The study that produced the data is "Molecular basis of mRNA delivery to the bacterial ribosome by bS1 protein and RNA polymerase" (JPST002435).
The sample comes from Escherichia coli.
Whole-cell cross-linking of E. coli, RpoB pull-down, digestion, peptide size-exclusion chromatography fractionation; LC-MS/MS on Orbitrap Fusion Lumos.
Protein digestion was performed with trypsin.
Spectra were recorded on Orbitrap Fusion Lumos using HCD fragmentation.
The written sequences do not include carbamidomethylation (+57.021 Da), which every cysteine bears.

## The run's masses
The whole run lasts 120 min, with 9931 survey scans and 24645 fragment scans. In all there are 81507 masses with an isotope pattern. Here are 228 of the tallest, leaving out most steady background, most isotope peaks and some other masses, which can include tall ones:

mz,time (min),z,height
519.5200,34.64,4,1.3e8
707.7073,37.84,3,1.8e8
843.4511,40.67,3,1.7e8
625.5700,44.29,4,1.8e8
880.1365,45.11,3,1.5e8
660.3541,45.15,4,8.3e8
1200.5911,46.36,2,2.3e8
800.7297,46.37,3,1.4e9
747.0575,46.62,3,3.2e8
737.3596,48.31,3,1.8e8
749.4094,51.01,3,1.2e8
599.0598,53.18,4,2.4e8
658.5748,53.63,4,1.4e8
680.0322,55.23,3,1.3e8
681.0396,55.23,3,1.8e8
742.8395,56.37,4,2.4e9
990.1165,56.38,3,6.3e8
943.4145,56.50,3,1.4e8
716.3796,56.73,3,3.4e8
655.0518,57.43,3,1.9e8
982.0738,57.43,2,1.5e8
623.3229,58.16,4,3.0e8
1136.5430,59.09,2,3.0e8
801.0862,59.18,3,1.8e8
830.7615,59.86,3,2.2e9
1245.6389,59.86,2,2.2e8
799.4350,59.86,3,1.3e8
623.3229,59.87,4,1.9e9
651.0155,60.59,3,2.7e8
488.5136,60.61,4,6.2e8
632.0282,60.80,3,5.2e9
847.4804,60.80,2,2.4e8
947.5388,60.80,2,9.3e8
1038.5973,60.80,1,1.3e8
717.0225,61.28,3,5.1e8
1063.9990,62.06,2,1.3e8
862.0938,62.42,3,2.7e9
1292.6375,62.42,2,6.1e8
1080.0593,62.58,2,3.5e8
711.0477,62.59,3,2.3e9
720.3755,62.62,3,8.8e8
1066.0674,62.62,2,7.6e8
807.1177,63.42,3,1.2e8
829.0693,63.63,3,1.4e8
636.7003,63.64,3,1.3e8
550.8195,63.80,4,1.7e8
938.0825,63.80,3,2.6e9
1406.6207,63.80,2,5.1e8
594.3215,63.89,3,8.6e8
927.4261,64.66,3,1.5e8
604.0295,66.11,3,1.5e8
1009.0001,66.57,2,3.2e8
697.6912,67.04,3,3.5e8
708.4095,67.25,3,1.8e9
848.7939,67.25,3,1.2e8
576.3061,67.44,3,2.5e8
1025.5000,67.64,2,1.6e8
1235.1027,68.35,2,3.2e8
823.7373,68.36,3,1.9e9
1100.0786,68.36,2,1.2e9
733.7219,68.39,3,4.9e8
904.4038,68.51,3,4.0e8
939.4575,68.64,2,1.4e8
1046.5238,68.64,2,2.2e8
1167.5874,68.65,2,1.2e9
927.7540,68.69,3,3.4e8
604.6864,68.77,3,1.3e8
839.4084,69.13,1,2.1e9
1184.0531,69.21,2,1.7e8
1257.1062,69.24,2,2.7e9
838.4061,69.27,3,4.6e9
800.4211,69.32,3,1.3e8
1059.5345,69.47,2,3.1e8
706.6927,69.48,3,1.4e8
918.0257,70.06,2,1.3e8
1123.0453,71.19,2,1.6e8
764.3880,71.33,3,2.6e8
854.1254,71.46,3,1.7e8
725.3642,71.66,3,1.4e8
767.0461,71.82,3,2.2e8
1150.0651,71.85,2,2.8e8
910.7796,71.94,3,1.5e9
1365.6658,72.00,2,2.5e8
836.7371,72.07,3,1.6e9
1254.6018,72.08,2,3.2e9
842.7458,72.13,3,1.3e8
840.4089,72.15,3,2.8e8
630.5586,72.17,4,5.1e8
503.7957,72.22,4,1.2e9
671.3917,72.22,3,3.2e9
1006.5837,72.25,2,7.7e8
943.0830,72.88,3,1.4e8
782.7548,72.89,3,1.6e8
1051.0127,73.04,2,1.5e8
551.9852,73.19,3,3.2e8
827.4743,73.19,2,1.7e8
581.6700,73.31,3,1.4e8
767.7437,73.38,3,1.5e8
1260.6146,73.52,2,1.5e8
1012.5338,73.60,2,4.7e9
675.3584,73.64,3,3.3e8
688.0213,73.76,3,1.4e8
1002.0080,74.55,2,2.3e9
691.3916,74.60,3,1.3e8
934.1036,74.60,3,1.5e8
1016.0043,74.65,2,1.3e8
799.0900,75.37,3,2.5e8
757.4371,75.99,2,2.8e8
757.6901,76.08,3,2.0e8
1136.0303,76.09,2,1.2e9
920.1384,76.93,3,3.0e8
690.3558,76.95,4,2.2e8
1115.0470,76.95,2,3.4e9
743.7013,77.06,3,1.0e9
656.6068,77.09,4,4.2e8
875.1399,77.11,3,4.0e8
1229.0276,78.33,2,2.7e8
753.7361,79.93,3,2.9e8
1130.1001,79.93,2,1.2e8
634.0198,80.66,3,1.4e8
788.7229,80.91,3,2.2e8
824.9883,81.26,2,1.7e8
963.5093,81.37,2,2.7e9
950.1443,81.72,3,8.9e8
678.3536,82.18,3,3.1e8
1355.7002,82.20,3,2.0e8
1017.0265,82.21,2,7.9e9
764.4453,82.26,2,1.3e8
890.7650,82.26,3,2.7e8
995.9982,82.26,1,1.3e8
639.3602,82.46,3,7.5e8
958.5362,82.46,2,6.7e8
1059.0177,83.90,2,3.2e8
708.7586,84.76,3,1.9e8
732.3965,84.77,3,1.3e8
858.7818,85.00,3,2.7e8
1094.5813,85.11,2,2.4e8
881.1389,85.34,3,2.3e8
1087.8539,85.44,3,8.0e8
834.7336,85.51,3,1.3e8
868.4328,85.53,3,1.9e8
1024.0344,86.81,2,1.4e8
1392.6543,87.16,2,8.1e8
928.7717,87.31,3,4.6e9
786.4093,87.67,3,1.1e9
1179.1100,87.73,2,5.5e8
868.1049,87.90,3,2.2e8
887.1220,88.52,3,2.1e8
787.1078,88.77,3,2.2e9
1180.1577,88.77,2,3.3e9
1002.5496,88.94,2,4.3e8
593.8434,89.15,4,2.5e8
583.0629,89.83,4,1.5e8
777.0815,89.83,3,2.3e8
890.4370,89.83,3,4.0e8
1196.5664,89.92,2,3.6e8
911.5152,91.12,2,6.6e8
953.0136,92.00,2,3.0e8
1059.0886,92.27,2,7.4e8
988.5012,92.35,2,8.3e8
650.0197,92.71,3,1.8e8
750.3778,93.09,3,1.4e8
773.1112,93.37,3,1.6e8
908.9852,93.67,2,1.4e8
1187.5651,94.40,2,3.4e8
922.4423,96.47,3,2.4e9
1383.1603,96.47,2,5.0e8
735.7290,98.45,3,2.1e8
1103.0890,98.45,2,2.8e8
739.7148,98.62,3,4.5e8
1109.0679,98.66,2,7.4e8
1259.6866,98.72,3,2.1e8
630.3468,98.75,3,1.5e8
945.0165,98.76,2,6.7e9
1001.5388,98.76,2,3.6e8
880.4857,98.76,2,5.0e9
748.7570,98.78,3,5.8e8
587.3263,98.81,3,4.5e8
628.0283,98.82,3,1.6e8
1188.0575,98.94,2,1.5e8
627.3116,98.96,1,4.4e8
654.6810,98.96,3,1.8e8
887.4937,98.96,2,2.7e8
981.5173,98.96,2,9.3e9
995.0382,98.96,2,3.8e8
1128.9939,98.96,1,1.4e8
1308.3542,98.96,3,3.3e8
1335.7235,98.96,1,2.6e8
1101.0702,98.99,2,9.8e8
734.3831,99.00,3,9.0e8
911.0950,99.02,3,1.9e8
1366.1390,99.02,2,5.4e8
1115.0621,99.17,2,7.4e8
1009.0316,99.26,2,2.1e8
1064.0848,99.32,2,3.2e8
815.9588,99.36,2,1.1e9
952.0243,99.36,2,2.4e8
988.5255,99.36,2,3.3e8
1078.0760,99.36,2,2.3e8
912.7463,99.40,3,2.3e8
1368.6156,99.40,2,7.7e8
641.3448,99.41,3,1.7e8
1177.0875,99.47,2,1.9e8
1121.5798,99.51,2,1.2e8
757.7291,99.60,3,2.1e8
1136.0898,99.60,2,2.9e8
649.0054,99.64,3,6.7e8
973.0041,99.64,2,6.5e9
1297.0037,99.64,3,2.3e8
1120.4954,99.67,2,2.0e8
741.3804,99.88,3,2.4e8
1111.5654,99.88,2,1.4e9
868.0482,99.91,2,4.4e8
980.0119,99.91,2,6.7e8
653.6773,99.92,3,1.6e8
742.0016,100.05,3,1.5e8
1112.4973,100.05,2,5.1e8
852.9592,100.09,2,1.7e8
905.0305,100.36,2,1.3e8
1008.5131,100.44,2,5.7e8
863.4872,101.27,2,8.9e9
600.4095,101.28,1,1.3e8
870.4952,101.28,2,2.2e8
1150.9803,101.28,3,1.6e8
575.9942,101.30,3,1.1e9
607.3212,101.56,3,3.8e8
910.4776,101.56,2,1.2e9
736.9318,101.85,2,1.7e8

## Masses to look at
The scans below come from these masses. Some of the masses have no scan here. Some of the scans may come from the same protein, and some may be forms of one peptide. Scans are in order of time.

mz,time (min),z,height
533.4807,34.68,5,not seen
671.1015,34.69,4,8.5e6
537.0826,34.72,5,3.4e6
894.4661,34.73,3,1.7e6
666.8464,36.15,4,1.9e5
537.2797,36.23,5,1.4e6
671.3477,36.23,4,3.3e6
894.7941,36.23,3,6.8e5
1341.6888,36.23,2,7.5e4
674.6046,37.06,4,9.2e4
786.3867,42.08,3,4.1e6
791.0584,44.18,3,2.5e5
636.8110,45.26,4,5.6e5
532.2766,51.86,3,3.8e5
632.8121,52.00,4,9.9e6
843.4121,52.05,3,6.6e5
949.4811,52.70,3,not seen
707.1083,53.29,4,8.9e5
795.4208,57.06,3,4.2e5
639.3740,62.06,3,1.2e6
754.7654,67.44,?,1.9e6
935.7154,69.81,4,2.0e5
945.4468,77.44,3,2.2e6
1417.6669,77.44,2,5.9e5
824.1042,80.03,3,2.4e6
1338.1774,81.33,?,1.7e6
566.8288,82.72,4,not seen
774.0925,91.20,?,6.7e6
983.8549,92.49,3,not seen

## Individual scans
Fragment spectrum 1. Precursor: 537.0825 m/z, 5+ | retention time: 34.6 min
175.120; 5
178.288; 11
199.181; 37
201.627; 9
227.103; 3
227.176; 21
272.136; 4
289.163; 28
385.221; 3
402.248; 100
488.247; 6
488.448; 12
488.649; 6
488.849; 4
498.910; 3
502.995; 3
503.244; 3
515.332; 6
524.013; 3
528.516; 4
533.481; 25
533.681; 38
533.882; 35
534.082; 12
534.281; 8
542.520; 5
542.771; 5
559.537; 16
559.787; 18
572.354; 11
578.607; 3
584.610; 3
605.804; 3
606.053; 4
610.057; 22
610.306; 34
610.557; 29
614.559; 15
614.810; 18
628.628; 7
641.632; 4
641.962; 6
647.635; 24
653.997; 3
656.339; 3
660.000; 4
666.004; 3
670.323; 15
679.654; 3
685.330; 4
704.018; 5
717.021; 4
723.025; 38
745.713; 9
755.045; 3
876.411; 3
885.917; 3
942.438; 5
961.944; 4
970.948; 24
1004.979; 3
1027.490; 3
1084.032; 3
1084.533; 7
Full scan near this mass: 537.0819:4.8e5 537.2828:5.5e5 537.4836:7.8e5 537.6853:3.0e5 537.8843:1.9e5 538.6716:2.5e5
Match: ILPELKDDKEISSHDSSTNGLINR
How sure: 90%
Fragment annotation:
ion	m/z
y1	175.120
a2	199.181
y3 2+	201.627
PE internal	227.103
b2	227.176
y2-NH3	272.136
y2	289.163
y3-NH3	385.221
y3	402.248
y4	515.332
precursor-H2O 5+	533.481
precursor-NH3 5+	533.681
precursor-NH3 5+ iso1	533.882
precursor-NH3 5+ iso2	534.082
precursor-NH3 5+ iso3	534.281
y5	572.354
b18 3+	666.004
y13-H2O 2+	685.330
b19 3+	704.018
b20 3+	723.025
b20 2+	1084.032
b20 2+ iso1	1084.533

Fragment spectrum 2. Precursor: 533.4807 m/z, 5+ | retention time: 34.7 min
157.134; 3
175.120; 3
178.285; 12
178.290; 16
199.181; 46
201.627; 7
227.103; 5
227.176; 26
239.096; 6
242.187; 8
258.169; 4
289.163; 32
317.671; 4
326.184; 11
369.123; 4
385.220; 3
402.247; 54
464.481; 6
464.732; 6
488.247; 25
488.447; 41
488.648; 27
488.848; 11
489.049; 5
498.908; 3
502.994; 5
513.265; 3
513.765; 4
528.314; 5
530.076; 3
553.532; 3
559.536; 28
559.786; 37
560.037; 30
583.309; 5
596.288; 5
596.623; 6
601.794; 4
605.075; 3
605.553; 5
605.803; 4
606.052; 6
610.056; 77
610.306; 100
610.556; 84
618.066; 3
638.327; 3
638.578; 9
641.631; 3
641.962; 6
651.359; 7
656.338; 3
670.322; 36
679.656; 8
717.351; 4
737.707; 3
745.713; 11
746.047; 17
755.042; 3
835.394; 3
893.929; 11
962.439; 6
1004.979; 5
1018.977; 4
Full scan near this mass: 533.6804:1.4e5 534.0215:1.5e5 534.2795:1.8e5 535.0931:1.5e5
Match: unidentified

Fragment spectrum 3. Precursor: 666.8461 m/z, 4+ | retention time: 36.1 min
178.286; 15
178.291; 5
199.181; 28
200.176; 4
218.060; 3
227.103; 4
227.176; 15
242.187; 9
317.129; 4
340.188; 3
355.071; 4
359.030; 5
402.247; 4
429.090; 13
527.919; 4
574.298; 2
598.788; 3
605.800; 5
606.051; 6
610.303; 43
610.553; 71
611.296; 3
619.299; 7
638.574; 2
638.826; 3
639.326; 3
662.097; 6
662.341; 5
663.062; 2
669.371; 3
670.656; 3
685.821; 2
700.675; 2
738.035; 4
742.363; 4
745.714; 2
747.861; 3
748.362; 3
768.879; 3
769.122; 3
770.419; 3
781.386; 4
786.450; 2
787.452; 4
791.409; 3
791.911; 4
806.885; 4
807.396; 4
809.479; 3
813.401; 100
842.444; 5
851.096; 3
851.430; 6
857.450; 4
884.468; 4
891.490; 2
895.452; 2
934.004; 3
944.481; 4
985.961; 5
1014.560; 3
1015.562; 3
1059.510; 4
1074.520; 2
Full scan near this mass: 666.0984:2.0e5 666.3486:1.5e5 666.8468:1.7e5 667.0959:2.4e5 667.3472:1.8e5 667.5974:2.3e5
Match: ILPELKDDKEISSHDSSTN[Ammonia-loss]GLINR
How sure: 65%
Fragment annotation:
ion	m/z
a2	199.181
PE internal	227.103
b2	227.176
LK internal	242.187
LPE internal	340.188
y3	402.247
b15 3+	574.298
y11 2+	598.788
y22 4+	610.303
y22 4+ iso1	610.553
y17 3+	619.299
y23 4+	638.574
y23 4+ iso1	638.826
precursor-H2O 4+	662.341
y6	669.371
y13 2+	685.821
y20 3+	738.035
y14 2+	742.363
y7	770.419
y15 2+	806.885
b7	809.479
y22 3+	813.401
y23 3+	851.096
y23 3+ iso1	851.430
y8	857.450
b16-H2O 2+	895.452
y9	944.481
y18 2+	985.961
y10	1059.510

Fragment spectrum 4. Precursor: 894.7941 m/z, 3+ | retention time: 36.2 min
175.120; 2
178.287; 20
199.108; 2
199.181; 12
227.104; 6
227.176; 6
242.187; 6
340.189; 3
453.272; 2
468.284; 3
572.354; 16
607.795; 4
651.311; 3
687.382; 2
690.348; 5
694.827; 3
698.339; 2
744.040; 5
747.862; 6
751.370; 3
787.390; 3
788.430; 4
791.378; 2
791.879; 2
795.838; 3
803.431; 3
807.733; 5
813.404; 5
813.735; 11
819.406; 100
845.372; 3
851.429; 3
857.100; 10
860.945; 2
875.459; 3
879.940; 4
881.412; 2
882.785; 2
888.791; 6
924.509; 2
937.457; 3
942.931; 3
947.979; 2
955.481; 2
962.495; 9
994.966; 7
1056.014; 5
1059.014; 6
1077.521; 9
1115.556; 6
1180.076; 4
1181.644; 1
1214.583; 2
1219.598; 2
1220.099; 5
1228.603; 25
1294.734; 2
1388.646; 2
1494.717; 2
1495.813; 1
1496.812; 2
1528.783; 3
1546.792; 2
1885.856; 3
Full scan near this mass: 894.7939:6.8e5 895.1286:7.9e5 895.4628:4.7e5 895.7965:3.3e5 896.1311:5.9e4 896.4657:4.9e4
Relative to scan 1, the neutral mass is about 0.98 Da heavier. Recurring here: scan 1's b2, y1 and y5.
Match: ILPELKDDKEISSHDSSTN[Deamidated]GLINR
How sure: 99%
Fragment annotation:
ion	m/z
y1	175.120
PE-CO internal	199.108
a2	199.181
PE internal	227.104
b2	227.176
LK internal	242.187
LPE internal	340.189
b4	453.272
PELK internal	468.284
y5	572.354
y11 2+	607.795
y12 2+	651.311
y6	687.382
y13 2+	694.827
PELKDD internal	698.339
y14 2+	751.370
y7	788.430
b14 2+	803.431
y22 3+	819.406
y23 3+	857.100
b15 2+	860.945
y8	875.459
y16 2+	879.940
precursor-H2O 3+	888.791
b8	924.509
y17 2+	937.457
b17 2+	947.979
y9	962.495
y18 2+	994.966
b19 2+	1056.014
y19 2+	1059.014
y10	1077.521
y20 2+	1115.556
y21 2+	1180.076
b10	1181.644
y11	1214.583
y22-H2O 2+	1219.598
y22-NH3 2+	1220.099
y22 2+	1228.603
b11	1294.734
y13	1388.646

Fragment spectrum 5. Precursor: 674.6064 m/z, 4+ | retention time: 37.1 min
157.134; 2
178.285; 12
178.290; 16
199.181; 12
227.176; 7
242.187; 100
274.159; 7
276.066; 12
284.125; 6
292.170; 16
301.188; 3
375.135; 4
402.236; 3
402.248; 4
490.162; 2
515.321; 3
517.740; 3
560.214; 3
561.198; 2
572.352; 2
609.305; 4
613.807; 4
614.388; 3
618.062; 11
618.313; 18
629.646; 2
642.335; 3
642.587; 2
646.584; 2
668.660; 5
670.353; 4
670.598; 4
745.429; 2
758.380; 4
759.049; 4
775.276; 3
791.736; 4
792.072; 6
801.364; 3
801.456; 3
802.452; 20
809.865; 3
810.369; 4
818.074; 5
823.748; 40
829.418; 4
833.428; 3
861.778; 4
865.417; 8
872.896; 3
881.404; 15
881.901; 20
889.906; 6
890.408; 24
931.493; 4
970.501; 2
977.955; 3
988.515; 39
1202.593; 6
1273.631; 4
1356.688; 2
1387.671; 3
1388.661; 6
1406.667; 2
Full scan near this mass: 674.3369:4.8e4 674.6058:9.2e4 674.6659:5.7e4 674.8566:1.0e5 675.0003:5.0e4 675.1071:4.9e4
Match: none found

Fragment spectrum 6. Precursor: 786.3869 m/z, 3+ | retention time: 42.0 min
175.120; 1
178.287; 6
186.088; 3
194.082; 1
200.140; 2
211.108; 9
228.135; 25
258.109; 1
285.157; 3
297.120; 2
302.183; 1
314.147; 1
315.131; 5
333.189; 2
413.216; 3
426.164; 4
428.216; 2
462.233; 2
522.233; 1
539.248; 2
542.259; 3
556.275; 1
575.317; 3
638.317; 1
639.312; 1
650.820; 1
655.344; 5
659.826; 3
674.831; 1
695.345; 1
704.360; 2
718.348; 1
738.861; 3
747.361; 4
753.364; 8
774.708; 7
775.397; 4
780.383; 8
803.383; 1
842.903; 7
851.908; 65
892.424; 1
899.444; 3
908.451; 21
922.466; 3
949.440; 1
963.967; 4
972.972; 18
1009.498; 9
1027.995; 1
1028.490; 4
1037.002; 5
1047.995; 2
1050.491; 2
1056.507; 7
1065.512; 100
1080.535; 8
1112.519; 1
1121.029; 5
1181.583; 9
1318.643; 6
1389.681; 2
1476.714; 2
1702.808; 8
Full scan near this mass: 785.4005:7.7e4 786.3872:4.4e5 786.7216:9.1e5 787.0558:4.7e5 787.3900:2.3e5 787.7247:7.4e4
Match: VQGQELPESAHTASFAEIESAR
How sure: 99%
Fragment annotation:
ion	m/z
y1	175.120
QG internal	186.088
a2	200.140
b2-NH3	211.108
b2	228.135
QE internal	258.109
b3	285.157
GQE-H2O internal	297.120
QGQ internal	314.147
GQE internal	315.131
y3	333.189
b4	413.216
GQEL internal	428.216
y4	462.233
PESAH internal	522.233
b5	542.259
y5	575.317
b6-NH3	638.317
b12 2+	639.312
y12-H2O 2+	650.820
b6	655.344
y12 2+	659.826
b13 2+	674.831
y13 2+	695.345
y6	704.360
b14 2+	718.348
y14 2+	738.861
y21 3+	753.364
y7	775.397
precursor-H2O 3+	780.383
y15 2+	803.383
y16-H2O 2+	842.903
y16 2+	851.908
y17-H2O 2+	899.444
y17 2+	908.451
y8	922.466
y18-H2O 2+	963.967
y18 2+	972.972
y9	1009.498
y19-H2O 2+	1027.995
y19-NH3 2+	1028.490
y19 2+	1037.002
b20-NH3 2+	1047.995
b20 2+	1056.507
y20 2+	1065.512
y10	1080.535
y21-NH3 2+	1121.029
y11	1181.583
y12	1318.643
y13	1389.681
y14	1476.714
y16	1702.808

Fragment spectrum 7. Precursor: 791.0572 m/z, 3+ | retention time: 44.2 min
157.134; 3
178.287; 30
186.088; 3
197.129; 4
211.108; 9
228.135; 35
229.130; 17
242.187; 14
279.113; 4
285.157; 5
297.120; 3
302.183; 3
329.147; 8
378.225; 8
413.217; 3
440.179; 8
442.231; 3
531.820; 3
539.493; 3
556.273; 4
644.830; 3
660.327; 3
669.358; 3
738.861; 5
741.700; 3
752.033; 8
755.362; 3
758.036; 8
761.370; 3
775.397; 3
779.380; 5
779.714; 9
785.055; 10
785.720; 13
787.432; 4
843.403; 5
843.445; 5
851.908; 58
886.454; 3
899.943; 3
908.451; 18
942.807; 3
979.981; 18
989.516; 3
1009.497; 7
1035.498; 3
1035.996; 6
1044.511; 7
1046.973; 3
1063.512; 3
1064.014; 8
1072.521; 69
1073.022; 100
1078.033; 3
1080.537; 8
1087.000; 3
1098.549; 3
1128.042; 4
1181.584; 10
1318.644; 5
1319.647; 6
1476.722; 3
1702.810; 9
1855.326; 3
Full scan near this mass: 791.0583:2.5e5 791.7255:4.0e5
Relative to scan 6, this peptide measures about 14.01 Da heavier. The peaks in common include scan 6's y10, y11, y12, y14, y14 2+, y16, y16 2+ and y17 2+. Shifted by that mass, divided by the ion's charge: scan 6's b5 to 556.273, b6 to 669.358, b20 2+ to 1063.512, y18 2+ to 979.981, y20 2+ to 1072.521.
Match: VQGQE[Methyl]LPESAHTASFAEIESAR
How sure: 90%
Fragment annotation:
ion	m/z
QG internal	186.088
b2-NH3	211.108
b2	228.135
y2-NH3	229.130
b3	285.157
GQE[Methyl] internal	329.147
b4	413.217
GQE[Methyl]L internal	442.231
b5	556.273
b6	669.358
y14 2+	738.861
y21 3+	758.036
y7	775.397
precursor-H2O 3+	785.055
y16-NH3 2+	843.403
y16 2+	851.908
y17-NH3 2+	899.943
y17 2+	908.451
y18 2+	979.981
y9	1009.497
b20 2+	1063.512
y20-NH3 2+	1064.014
y20 2+	1072.521
y20 2+ iso1	1073.022
y10	1080.537
y21-NH3 2+	1128.042
y11	1181.584
y12	1318.644
y12 iso1	1319.647
y14	1476.722
y16	1702.810

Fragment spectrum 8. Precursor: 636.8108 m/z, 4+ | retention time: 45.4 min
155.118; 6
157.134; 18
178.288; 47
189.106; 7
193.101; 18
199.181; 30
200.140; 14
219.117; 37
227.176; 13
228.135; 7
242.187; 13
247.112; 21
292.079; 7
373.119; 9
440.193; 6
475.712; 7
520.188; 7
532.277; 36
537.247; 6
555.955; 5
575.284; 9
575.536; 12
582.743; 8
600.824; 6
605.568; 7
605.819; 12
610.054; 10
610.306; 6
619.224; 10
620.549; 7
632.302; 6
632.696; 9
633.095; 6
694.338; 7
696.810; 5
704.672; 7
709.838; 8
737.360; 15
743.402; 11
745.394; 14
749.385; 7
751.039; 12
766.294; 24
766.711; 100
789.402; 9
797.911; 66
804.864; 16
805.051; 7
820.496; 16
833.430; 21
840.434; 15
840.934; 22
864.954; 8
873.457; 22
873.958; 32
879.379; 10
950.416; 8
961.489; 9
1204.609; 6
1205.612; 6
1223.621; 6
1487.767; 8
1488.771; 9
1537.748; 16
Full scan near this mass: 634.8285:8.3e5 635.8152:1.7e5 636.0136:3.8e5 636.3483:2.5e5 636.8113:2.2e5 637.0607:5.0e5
Match: M[Oxidation]VPCDFIAPAITHNPLSDHHQK
How sure: 90%
Fragment annotation:
ion	m/z
a2	219.117
b2	247.112
PCD internal	373.119
PCDF internal	520.188
y14 3+	532.277
y15 3+	555.955
y20 4+	575.284
y20 4+ iso1	575.536
b5	619.224
y13 2+	749.385
b6	766.294
y20 3+	766.711
y14-NH3 2+	789.402
y14 2+	797.911
y15 2+	833.430
b7	879.379
b8	950.416
y8	961.489

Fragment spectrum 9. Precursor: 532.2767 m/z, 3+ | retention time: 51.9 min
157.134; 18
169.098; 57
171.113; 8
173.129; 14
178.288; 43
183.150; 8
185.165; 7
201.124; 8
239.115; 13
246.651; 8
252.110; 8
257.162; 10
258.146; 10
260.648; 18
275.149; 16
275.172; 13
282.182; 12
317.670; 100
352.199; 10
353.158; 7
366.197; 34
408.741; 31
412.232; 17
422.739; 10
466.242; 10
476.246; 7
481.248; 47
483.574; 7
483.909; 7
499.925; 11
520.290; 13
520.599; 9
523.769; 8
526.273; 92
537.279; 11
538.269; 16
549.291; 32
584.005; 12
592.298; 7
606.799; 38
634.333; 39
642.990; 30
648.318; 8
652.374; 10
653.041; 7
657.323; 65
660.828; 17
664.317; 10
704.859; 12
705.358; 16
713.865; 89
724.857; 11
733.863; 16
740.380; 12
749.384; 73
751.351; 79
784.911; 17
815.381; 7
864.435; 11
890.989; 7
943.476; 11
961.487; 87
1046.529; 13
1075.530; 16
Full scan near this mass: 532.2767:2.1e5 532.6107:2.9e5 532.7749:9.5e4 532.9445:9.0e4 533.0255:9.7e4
Match: PAITHNPLSDHHQK
How sure: 99%
Fragment annotation:
ion	m/z
b2	169.098
LS-CO internal	173.129
LS internal	201.124
TH internal	239.115
HN internal	252.110
y2-H2O	257.162
y2-NH3	258.146
b5 2+	260.648
y4 2+	275.149
y2	275.172
b3	282.182
b6 2+	317.670
ITH internal	352.199
THN internal	353.158
b7 2+	366.197
y3	412.232
b8 2+	422.739
ITHN internal	466.242
y12 3+	476.246
y8 2+	481.248
y13 3+	499.925
b5	520.290
b10 2+	523.769
precursor-H2O 3+	526.273
y9 2+	538.269
y4	549.291
b11 2+	592.298
y10 2+	606.799
b6	634.333
y11-H2O 2+	648.318
y11 2+	657.323
b12 2+	660.828
y5	664.317
y12-H2O 2+	704.859
y12-NH3 2+	705.358
y12 2+	713.865
b13 2+	724.857
y13-H2O 2+	740.380
y13 2+	749.384
y6	751.351
y7	864.435
y8-H2O	943.476
y8	961.487
b10	1046.529
y9	1075.530

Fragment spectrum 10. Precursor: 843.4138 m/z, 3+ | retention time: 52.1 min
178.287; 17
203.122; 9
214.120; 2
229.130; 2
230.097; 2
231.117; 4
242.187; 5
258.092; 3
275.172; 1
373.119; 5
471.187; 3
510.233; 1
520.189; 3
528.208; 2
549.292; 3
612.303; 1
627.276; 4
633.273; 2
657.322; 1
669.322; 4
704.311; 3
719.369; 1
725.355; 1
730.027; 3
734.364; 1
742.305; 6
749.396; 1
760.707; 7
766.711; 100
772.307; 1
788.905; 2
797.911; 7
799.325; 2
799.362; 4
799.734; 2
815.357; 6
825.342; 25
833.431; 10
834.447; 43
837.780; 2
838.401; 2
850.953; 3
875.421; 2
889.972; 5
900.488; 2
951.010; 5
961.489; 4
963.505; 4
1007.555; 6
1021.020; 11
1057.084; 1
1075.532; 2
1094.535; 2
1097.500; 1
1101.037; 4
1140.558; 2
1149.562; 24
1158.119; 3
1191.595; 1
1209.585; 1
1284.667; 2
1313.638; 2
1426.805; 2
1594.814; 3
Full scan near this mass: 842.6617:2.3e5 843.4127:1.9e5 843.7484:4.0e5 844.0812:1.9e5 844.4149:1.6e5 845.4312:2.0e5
Compared with scan 8, the neutral mass is about 15.99 Da lighter. The peaks in common include that scan's y8, y14 2+, y15 2+ and y20 3+. Moved by the same mass: that scan's b2 to 231.117.
Match: MVPCDFIAPAITHNPLSDHHQK
How sure: 99%
Fragment annotation:
ion	m/z
a2	203.122
b2	231.117
y2	275.172
PCD internal	373.119
PCDF internal	520.189
y4	549.292
PCDFI internal	633.273
y11 2+	657.322
PCDFIA internal	704.311
y19 3+	734.364
y20 3+	766.711
y14-H2O 2+	788.905
y14 2+	797.911
y21 3+	799.734
y15 2+	833.431
y16 2+	889.972
y8	961.489
y17 2+	963.505
y18 2+	1021.020
y9	1075.532
y19 2+	1101.037
y20-H2O 2+	1140.558
y20 2+	1149.562
y11	1313.638
y14	1594.814

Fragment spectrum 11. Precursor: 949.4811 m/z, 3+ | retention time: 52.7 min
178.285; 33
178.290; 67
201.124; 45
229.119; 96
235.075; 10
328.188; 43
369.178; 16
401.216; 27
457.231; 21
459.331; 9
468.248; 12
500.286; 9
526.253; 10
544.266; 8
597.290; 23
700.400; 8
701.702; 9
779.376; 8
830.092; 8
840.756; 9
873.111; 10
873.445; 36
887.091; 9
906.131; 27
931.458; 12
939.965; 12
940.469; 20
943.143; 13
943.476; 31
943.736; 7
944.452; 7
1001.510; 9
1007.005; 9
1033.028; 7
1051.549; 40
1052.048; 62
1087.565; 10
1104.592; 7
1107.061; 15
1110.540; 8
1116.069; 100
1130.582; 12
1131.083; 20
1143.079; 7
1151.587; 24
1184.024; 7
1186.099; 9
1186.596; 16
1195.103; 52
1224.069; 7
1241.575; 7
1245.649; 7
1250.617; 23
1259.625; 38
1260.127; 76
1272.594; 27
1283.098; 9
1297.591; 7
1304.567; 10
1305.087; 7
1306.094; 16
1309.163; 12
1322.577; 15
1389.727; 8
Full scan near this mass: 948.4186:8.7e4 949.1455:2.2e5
Match: unknown

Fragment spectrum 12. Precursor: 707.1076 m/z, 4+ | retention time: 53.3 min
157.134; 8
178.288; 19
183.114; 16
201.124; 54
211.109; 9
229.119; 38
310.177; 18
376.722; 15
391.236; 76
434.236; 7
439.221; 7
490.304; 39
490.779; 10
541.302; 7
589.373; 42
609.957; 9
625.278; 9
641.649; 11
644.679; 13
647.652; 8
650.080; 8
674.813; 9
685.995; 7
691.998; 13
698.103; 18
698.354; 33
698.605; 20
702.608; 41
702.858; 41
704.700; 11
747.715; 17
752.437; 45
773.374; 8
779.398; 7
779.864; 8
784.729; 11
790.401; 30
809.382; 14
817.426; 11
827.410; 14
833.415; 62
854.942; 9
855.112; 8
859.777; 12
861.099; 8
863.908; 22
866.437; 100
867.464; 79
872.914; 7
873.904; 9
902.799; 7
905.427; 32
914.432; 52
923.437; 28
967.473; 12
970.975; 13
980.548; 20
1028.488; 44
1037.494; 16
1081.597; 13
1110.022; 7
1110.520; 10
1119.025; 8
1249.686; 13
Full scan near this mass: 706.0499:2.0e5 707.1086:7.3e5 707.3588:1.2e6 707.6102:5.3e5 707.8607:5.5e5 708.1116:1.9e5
Match: EVVEQEYRDQGKDPATLDYVVPFK
How sure: 99%
Fragment annotation:
ion	m/z
a2	201.124
b2-H2O	211.109
b2	229.119
b3-H2O	310.177
y6 2+	376.722
y3	391.236
y7 2+	434.236
b4-H2O	439.221
y4	490.304
y8 2+	490.779
y9 2+	541.302
y5	589.373
y22 4+	650.080
b18 3+	691.998
precursor-H2O 4+	702.608
precursor-NH3 4+	702.858
y18 3+	704.700
y19 3+	747.715
y6	752.437
b13-H2O 2+	779.864
y20 3+	790.401
y21 3+	833.415
b15-H2O 2+	863.908
y22 3+	866.437
y7	867.464
b15 2+	872.914
b16-H2O 2+	914.432
b16 2+	923.437
b17-H2O 2+	970.975
y8	980.548
b18-H2O 2+	1028.488
b18 2+	1037.494
y9	1081.597
b19-H2O 2+	1110.022
b19-NH3 2+	1110.520
b19 2+	1119.025
y11	1249.686

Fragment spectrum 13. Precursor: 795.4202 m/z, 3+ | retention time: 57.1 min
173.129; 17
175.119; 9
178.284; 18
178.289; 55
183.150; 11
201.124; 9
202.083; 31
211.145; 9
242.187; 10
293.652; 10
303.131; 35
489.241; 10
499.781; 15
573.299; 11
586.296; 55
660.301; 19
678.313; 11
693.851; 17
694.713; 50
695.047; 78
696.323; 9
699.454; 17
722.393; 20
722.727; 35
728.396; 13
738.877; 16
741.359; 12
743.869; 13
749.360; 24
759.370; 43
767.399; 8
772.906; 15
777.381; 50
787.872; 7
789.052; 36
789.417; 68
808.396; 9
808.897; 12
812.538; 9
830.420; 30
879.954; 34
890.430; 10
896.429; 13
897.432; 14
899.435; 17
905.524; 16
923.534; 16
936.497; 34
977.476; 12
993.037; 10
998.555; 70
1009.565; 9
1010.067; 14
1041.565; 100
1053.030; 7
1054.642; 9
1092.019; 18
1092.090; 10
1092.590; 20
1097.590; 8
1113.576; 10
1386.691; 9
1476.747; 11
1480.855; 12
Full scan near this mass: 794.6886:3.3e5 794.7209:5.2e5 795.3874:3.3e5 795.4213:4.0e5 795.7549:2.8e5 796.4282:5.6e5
Match: SNTPILVDGKDVM[Oxidation]PEVNAVLEK
How sure: 90%
Fragment annotation:
ion	m/z
b2	202.083
b3	303.131
y9 2+	499.781
y10 2+	573.299
b13 2+	693.851
y19 3+	694.713
y19 3+ iso1	695.047
y20 3+	728.396
y14 2+	772.906
precursor-H2O 3+	789.417
y15 2+	830.420
y16 2+	879.954
y17 2+	936.497
y18 2+	993.037
y9	998.555
y19-CH4SO 2+	1009.565
y19-CH4SO 2+ iso1	1010.067
y19 2+	1041.565
y20 2+	1092.090
y20 2+ iso1	1092.590
b13	1386.691
Likely co-fragmented peptide: SIGATTHVGVTASSDTFYPGQER (3+), giving y1 175.119, b2 201.124, y4 489.241, y5 586.296, y6 749.360, y7 896.429

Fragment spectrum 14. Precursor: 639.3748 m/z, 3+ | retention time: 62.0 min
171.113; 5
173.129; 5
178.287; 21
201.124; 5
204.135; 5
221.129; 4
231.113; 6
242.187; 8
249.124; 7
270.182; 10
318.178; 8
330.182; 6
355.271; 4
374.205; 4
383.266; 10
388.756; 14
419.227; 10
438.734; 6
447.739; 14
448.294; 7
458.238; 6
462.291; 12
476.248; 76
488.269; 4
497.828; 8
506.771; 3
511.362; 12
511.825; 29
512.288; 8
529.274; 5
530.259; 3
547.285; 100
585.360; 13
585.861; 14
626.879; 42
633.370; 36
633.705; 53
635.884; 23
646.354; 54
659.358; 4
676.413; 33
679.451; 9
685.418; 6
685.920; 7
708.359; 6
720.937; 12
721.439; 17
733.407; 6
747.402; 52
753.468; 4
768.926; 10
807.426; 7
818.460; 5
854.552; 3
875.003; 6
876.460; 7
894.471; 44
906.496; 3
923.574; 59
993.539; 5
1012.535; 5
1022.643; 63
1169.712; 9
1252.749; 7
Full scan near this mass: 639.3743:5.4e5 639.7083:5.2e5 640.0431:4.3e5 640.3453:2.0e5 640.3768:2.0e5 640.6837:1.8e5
Match: LGVLKPAPFVFTVAGTNGK
How sure: 99%
Fragment annotation:
ion	m/z
b2	171.113
TV-CO internal	173.129
TV internal	201.124
y2	204.135
FT-CO internal	221.129
FT-H2O internal	231.113
a3	242.187
FT internal	249.124
b3	270.182
y3	318.178
a4	355.271
y8 2+	374.205
b4	383.266
b8 2+	388.756
y4	419.227
y9-H2O 2+	438.734
y9 2+	447.739
y5-H2O	458.238
b9 2+	462.291
y5	476.248
y10-H2O 2+	488.269
b5	511.362
b10 2+	511.825
PAPFV internal	512.288
y6-H2O	529.274
y6-NH3	530.259
y6	547.285
b11 2+	585.360
b11 2+ iso1	585.861
b12-H2O 2+	626.879
precursor-H2O 3+	633.370
precursor-NH3 3+	633.705
b12 2+	635.884
y7	646.354
PAPFVF internal	659.358
b13-H2O 2+	676.413
b7	679.451
b13 2+	685.418
b13 2+ iso1	685.920
b14 2+	720.937
b14 2+ iso1	721.439
y8	747.402
y9-H2O	876.460
y9	894.471
b9	923.574
y10	993.539
b10	1022.643
b11	1169.712
b12-H2O	1252.749

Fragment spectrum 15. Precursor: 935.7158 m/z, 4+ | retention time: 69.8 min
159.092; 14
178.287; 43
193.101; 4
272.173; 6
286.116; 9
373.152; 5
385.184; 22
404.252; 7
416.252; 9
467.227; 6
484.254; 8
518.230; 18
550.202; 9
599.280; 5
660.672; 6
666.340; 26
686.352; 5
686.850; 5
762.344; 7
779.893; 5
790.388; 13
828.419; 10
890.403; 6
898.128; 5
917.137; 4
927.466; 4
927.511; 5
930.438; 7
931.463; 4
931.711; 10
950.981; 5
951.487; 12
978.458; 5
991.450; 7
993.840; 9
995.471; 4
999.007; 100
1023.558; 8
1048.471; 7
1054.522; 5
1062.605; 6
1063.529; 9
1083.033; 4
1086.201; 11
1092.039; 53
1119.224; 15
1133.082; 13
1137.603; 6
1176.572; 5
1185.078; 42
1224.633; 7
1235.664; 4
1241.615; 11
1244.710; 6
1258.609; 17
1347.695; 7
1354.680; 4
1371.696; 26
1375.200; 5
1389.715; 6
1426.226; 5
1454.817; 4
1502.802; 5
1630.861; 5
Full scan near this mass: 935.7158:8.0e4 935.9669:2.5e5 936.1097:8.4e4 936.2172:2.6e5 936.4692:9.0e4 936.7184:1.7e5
Match: NGNVVDYQTGPIIWGEPGTNGQHAFYQLIHQGTK
How sure: 90%
Fragment annotation:
ion	m/z
imm(W)	159.092
b3	286.116
WGE internal	373.152
b4	385.184
b5-NH3	467.227
b5	484.254
b6	599.280
y18 3+	666.340
b7	762.344
y21 3+	790.388
b8	890.403
y24 3+	898.128
y25 3+	917.137
precursor-NH3 4+	931.463
precursor-NH3 4+ iso1	931.711
b9	991.450
y18 2+	999.007
b10	1048.471
y19-H2O 2+	1054.522
y19 2+	1063.529
y20-H2O 2+	1083.033
y29 3+	1086.201
y20 2+	1092.039
y30 3+	1119.224
y21-NH3 2+	1176.572
y21 2+	1185.078
y22 2+	1241.615
b12	1258.609
b13-NH3	1354.680
b13	1371.696
y25 2+	1375.200

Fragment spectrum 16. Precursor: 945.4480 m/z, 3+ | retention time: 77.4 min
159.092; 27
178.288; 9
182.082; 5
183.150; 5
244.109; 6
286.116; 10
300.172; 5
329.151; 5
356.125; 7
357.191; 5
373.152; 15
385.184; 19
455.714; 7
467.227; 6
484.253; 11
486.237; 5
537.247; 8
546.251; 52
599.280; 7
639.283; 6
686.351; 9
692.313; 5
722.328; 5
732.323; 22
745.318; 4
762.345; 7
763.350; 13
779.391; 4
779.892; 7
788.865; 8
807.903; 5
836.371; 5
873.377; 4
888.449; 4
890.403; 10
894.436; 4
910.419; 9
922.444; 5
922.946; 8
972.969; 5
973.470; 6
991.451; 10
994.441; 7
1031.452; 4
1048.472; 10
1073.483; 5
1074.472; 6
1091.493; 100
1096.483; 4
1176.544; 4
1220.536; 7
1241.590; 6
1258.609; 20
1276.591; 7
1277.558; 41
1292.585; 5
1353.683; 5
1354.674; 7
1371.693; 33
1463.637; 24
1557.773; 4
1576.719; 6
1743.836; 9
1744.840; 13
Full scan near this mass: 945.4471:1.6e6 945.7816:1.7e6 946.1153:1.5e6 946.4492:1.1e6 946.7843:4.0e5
Relative to scan 15, this peptide measures about 905.51 Da lighter. Recurring here: that scan's b5, b6, b7, b8, b9, b10, b12 and b13. Moved by the same mass, divided by the ion's charge: that scan's y18 2+ to 546.251 (y10 2+ here), y20 2+ to 639.283 (y12 2+ here), y21 2+ to 732.323 (y13 2+ here), y22 2+ to 788.865 (y14 2+ here), y25 2+ to 922.444 (y17 2+ here).
Match: NGNVVDYQTGPIIWGEPGTNGQHAFY
How sure: 99%
Fragment annotation:
ion	m/z
imm(W)	159.092
y1	182.082
WG internal	244.109
b3	286.116
IW internal	300.172
y2	329.151
a4	357.191
WGE internal	373.152
b4	385.184
b5-NH3	467.227
b5	484.253
IWGE internal	486.237
y4	537.247
y10 2+	546.251
b6	599.280
y12 2+	639.283
y6	722.328
y13 2+	732.323
b7-NH3	745.318
b7	762.345
y14 2+	788.865
y7	836.371
b8-NH3	873.377
b8	890.403
y17 2+	922.444
y17 2+ iso1	922.946
y18 2+	972.969
y18 2+ iso1	973.470
b9	991.451
y9	994.441
b10-NH3	1031.452
b10	1048.472
y10-H2O	1073.483
y10-NH3	1074.472
y10	1091.493
y11	1220.536
b12-NH3	1241.590
b12	1258.609
y12	1277.558
b13-H2O	1353.683
b13-NH3	1354.674
b13	1371.693
y13	1463.637
b14	1557.773
y14	1576.719
b16	1743.836
b16 iso1	1744.840

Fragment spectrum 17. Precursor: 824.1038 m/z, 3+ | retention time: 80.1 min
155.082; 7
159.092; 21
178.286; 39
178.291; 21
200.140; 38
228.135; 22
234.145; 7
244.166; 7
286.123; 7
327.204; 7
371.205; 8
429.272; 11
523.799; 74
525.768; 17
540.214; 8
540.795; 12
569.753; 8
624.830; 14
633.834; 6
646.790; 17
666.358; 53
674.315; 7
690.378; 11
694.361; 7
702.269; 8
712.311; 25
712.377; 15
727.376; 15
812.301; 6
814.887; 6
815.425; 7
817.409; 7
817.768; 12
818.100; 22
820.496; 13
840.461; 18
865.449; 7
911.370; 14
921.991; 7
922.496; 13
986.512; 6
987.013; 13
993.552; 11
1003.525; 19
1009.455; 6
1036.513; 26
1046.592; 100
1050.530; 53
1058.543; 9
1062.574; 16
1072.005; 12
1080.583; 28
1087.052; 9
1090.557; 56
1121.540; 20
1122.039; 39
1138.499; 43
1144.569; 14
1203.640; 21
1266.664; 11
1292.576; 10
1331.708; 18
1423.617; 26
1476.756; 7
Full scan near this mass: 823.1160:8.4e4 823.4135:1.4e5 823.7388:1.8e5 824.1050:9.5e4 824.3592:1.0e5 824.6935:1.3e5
Match: RTPQAASPLASWLSYLENLHSK at M+1
How sure: 99%
Fragment annotation:
ion	m/z
imm(W)	159.092
y2	234.145
y3	371.205
b11 2+	540.795
b12-H2O 2+	624.830
b12 2+	633.834
b13 2+	690.378
b7-H2O	694.361
b7	712.377
y6	727.376
b15 2+	815.425
precursor-H2O 3+	817.768
precursor-NH3 3+	818.100
y7	840.461
b10	993.552
y8	1003.525
b11-H2O	1062.574
b11	1080.583
y9	1090.557
y10	1203.640
b12	1266.664
y12	1476.756

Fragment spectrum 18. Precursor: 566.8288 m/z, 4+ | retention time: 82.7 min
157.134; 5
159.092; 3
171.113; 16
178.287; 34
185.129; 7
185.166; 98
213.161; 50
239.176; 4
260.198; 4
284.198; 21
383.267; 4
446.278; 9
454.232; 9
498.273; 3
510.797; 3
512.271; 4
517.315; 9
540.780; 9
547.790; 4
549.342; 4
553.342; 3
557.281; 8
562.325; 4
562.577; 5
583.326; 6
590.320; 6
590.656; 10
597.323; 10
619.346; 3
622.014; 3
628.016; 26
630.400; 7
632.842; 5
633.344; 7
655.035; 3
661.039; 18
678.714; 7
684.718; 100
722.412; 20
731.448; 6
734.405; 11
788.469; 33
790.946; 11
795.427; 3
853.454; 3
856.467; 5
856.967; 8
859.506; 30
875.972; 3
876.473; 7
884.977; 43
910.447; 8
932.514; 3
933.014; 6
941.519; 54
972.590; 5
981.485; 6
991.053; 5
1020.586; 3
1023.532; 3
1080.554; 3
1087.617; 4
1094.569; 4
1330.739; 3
Match: VLAVIGMLHDKDIAGTLAWLK
How sure: 99%
Fragment annotation:
ion	m/z
LA-CO internal	157.134
imm(W)	159.092
AV internal	171.113
LA internal	185.129
a2	185.166
b2	213.161
y2	260.198
b3	284.198
b4	383.267
y3	446.278
y4	517.315
precursor-H2O 4+	562.325
precursor-NH3 4+	562.577
y16 3+	590.320
y16 3+ iso1	590.656
y17 3+	628.016
y5	630.400
y18 3+	661.039
y19 3+	684.718
y20 3+	722.412
y6	731.448
y13 2+	734.405
y7	788.469
y14 2+	790.946
y15 2+	856.467
y15 2+ iso1	856.967
y8	859.506
y16-H2O 2+	875.972
y16-H2O 2+ iso1	876.473
y16 2+	884.977
y17-H2O 2+	932.514
y17-NH3 2+	933.014
y17 2+	941.519
y9	972.590
y18 2+	991.053
y10	1087.617
y12	1330.739

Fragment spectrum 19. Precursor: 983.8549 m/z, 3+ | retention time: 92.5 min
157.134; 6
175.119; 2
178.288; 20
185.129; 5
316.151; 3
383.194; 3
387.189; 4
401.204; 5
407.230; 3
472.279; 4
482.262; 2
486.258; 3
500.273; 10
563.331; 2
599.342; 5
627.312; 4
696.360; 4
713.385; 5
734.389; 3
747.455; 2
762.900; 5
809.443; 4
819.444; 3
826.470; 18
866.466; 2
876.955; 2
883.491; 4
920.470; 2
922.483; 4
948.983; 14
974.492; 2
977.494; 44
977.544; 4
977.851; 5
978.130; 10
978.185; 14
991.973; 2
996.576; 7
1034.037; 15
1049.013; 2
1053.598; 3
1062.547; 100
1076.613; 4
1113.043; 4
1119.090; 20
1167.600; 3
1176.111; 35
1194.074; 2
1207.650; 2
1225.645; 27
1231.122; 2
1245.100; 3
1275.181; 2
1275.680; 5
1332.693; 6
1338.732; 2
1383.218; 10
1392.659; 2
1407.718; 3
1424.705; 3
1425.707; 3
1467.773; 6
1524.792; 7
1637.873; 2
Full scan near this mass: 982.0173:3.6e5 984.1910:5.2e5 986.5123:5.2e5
Match: AITDVVNIGIGGSDLGPYMVTEALRPYK
How sure: 99%
Fragment annotation:
ion	m/z
a2	157.134
b2	185.129
TDV internal	316.151
b4-H2O	383.194
b4	401.204
y3	407.230
a5	472.279
b5-H2O	482.262
b5	500.273
y4	563.331
b6	599.342
b7-NH3	696.360
b7	713.385
y12 2+	734.389
y6	747.455
y13 2+	762.900
b8-NH3	809.443
y14 2+	819.444
b8	826.470
b9-NH3	866.466
y15 2+	876.955
b9	883.491
y16 2+	920.470
y26 3+	922.483
y17 2+	948.983
y18 2+	977.494
y8	977.544
precursor-H2O 3+	977.851
precursor-NH3 3+	978.185
b10	996.576
y19 2+	1034.037
b11	1053.598
y20 2+	1062.547
y9	1076.613
y21 2+	1119.090
y22-NH3 2+	1167.600
y22 2+	1176.111
y10	1207.650
y23 2+	1225.645
y24 2+	1275.181
y24 2+ iso1	1275.680
y25 2+	1332.693
y26 2+	1383.218
y12	1467.773
y13	1524.792
y14	1637.873

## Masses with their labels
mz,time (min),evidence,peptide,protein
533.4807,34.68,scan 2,unknown,-
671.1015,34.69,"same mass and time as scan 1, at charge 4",ILPELKDDKEISSHDSSTNGLINR,pgi
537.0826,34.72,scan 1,ILPELKDDKEISSHDSSTNGLINR,pgi
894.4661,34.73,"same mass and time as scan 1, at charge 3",ILPELKDDKEISSHDSSTNGLINR,pgi
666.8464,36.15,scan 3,ILPELKDDKEISSHDSSTN[Ammonia-loss]GLINR (uncertain),"pgi, if the peptide is right"
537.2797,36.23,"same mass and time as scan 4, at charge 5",ILPELKDDKEISSHDSSTN[Deamidated]GLINR,pgi
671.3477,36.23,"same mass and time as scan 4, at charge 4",ILPELKDDKEISSHDSSTN[Deamidated]GLINR,pgi
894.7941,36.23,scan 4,ILPELKDDKEISSHDSSTN[Deamidated]GLINR,pgi
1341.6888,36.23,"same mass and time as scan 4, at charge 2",ILPELKDDKEISSHDSSTN[Deamidated]GLINR,pgi
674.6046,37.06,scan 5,unknown,-
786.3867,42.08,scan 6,VQGQELPESAHTASFAEIESAR,folC
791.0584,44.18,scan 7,VQGQE[Methyl]LPESAHTASFAEIESAR,folC
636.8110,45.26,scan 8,M[Oxidation]VPCDFIAPAITHNPLSDHHQK,pgi
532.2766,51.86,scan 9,PAITHNPLSDHHQK,pgi
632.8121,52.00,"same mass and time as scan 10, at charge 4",MVPCDFIAPAITHNPLSDHHQK,pgi
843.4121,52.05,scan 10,MVPCDFIAPAITHNPLSDHHQK,pgi
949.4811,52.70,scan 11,unknown,-
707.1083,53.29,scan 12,EVVEQEYRDQGKDPATLDYVVPFK,pgi
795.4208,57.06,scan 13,SNTPILVDGKDVM[Oxidation]PEVNAVLEK,pgi
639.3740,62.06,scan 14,LGVLKPAPFVFTVAGTNGK,folC
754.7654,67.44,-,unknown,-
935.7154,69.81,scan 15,NGNVVDYQTGPIIWGEPGTNGQHAFYQLIHQGTK,pgi
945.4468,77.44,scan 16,NGNVVDYQTGPIIWGEPGTNGQHAFY,pgi
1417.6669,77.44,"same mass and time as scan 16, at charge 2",NGNVVDYQTGPIIWGEPGTNGQHAFY,pgi
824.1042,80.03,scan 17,RTPQAASPLASWLSYLENLHSK at M+1,folC
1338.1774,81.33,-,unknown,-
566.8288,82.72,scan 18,VLAVIGMLHDKDIAGTLAWLK,folC
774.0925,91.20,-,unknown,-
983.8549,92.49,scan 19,AITDVVNIGIGGSDLGPYMVTEALRPYK,pgi

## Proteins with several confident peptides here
- Scans 1, 4, 8, 9, 10, 12, 13, 15, 16 and 19: 8 peptides of Glucose-6-phosphate isomerase (pgi, P0A6T2). These scans cover residues 105-126, 146-173, 364-419, 438-461 and 520-543 of its 549 residues. Scan 3 may belong here too.
- Scans 6, 7, 14, 17 and 18: 4 peptides of Dihydrofolate synthase/folylpolyglutamate synthase (folC, P08192). These scans cover residues 5-26, 42-60, 95-116 and 326-346 of its 422 residues.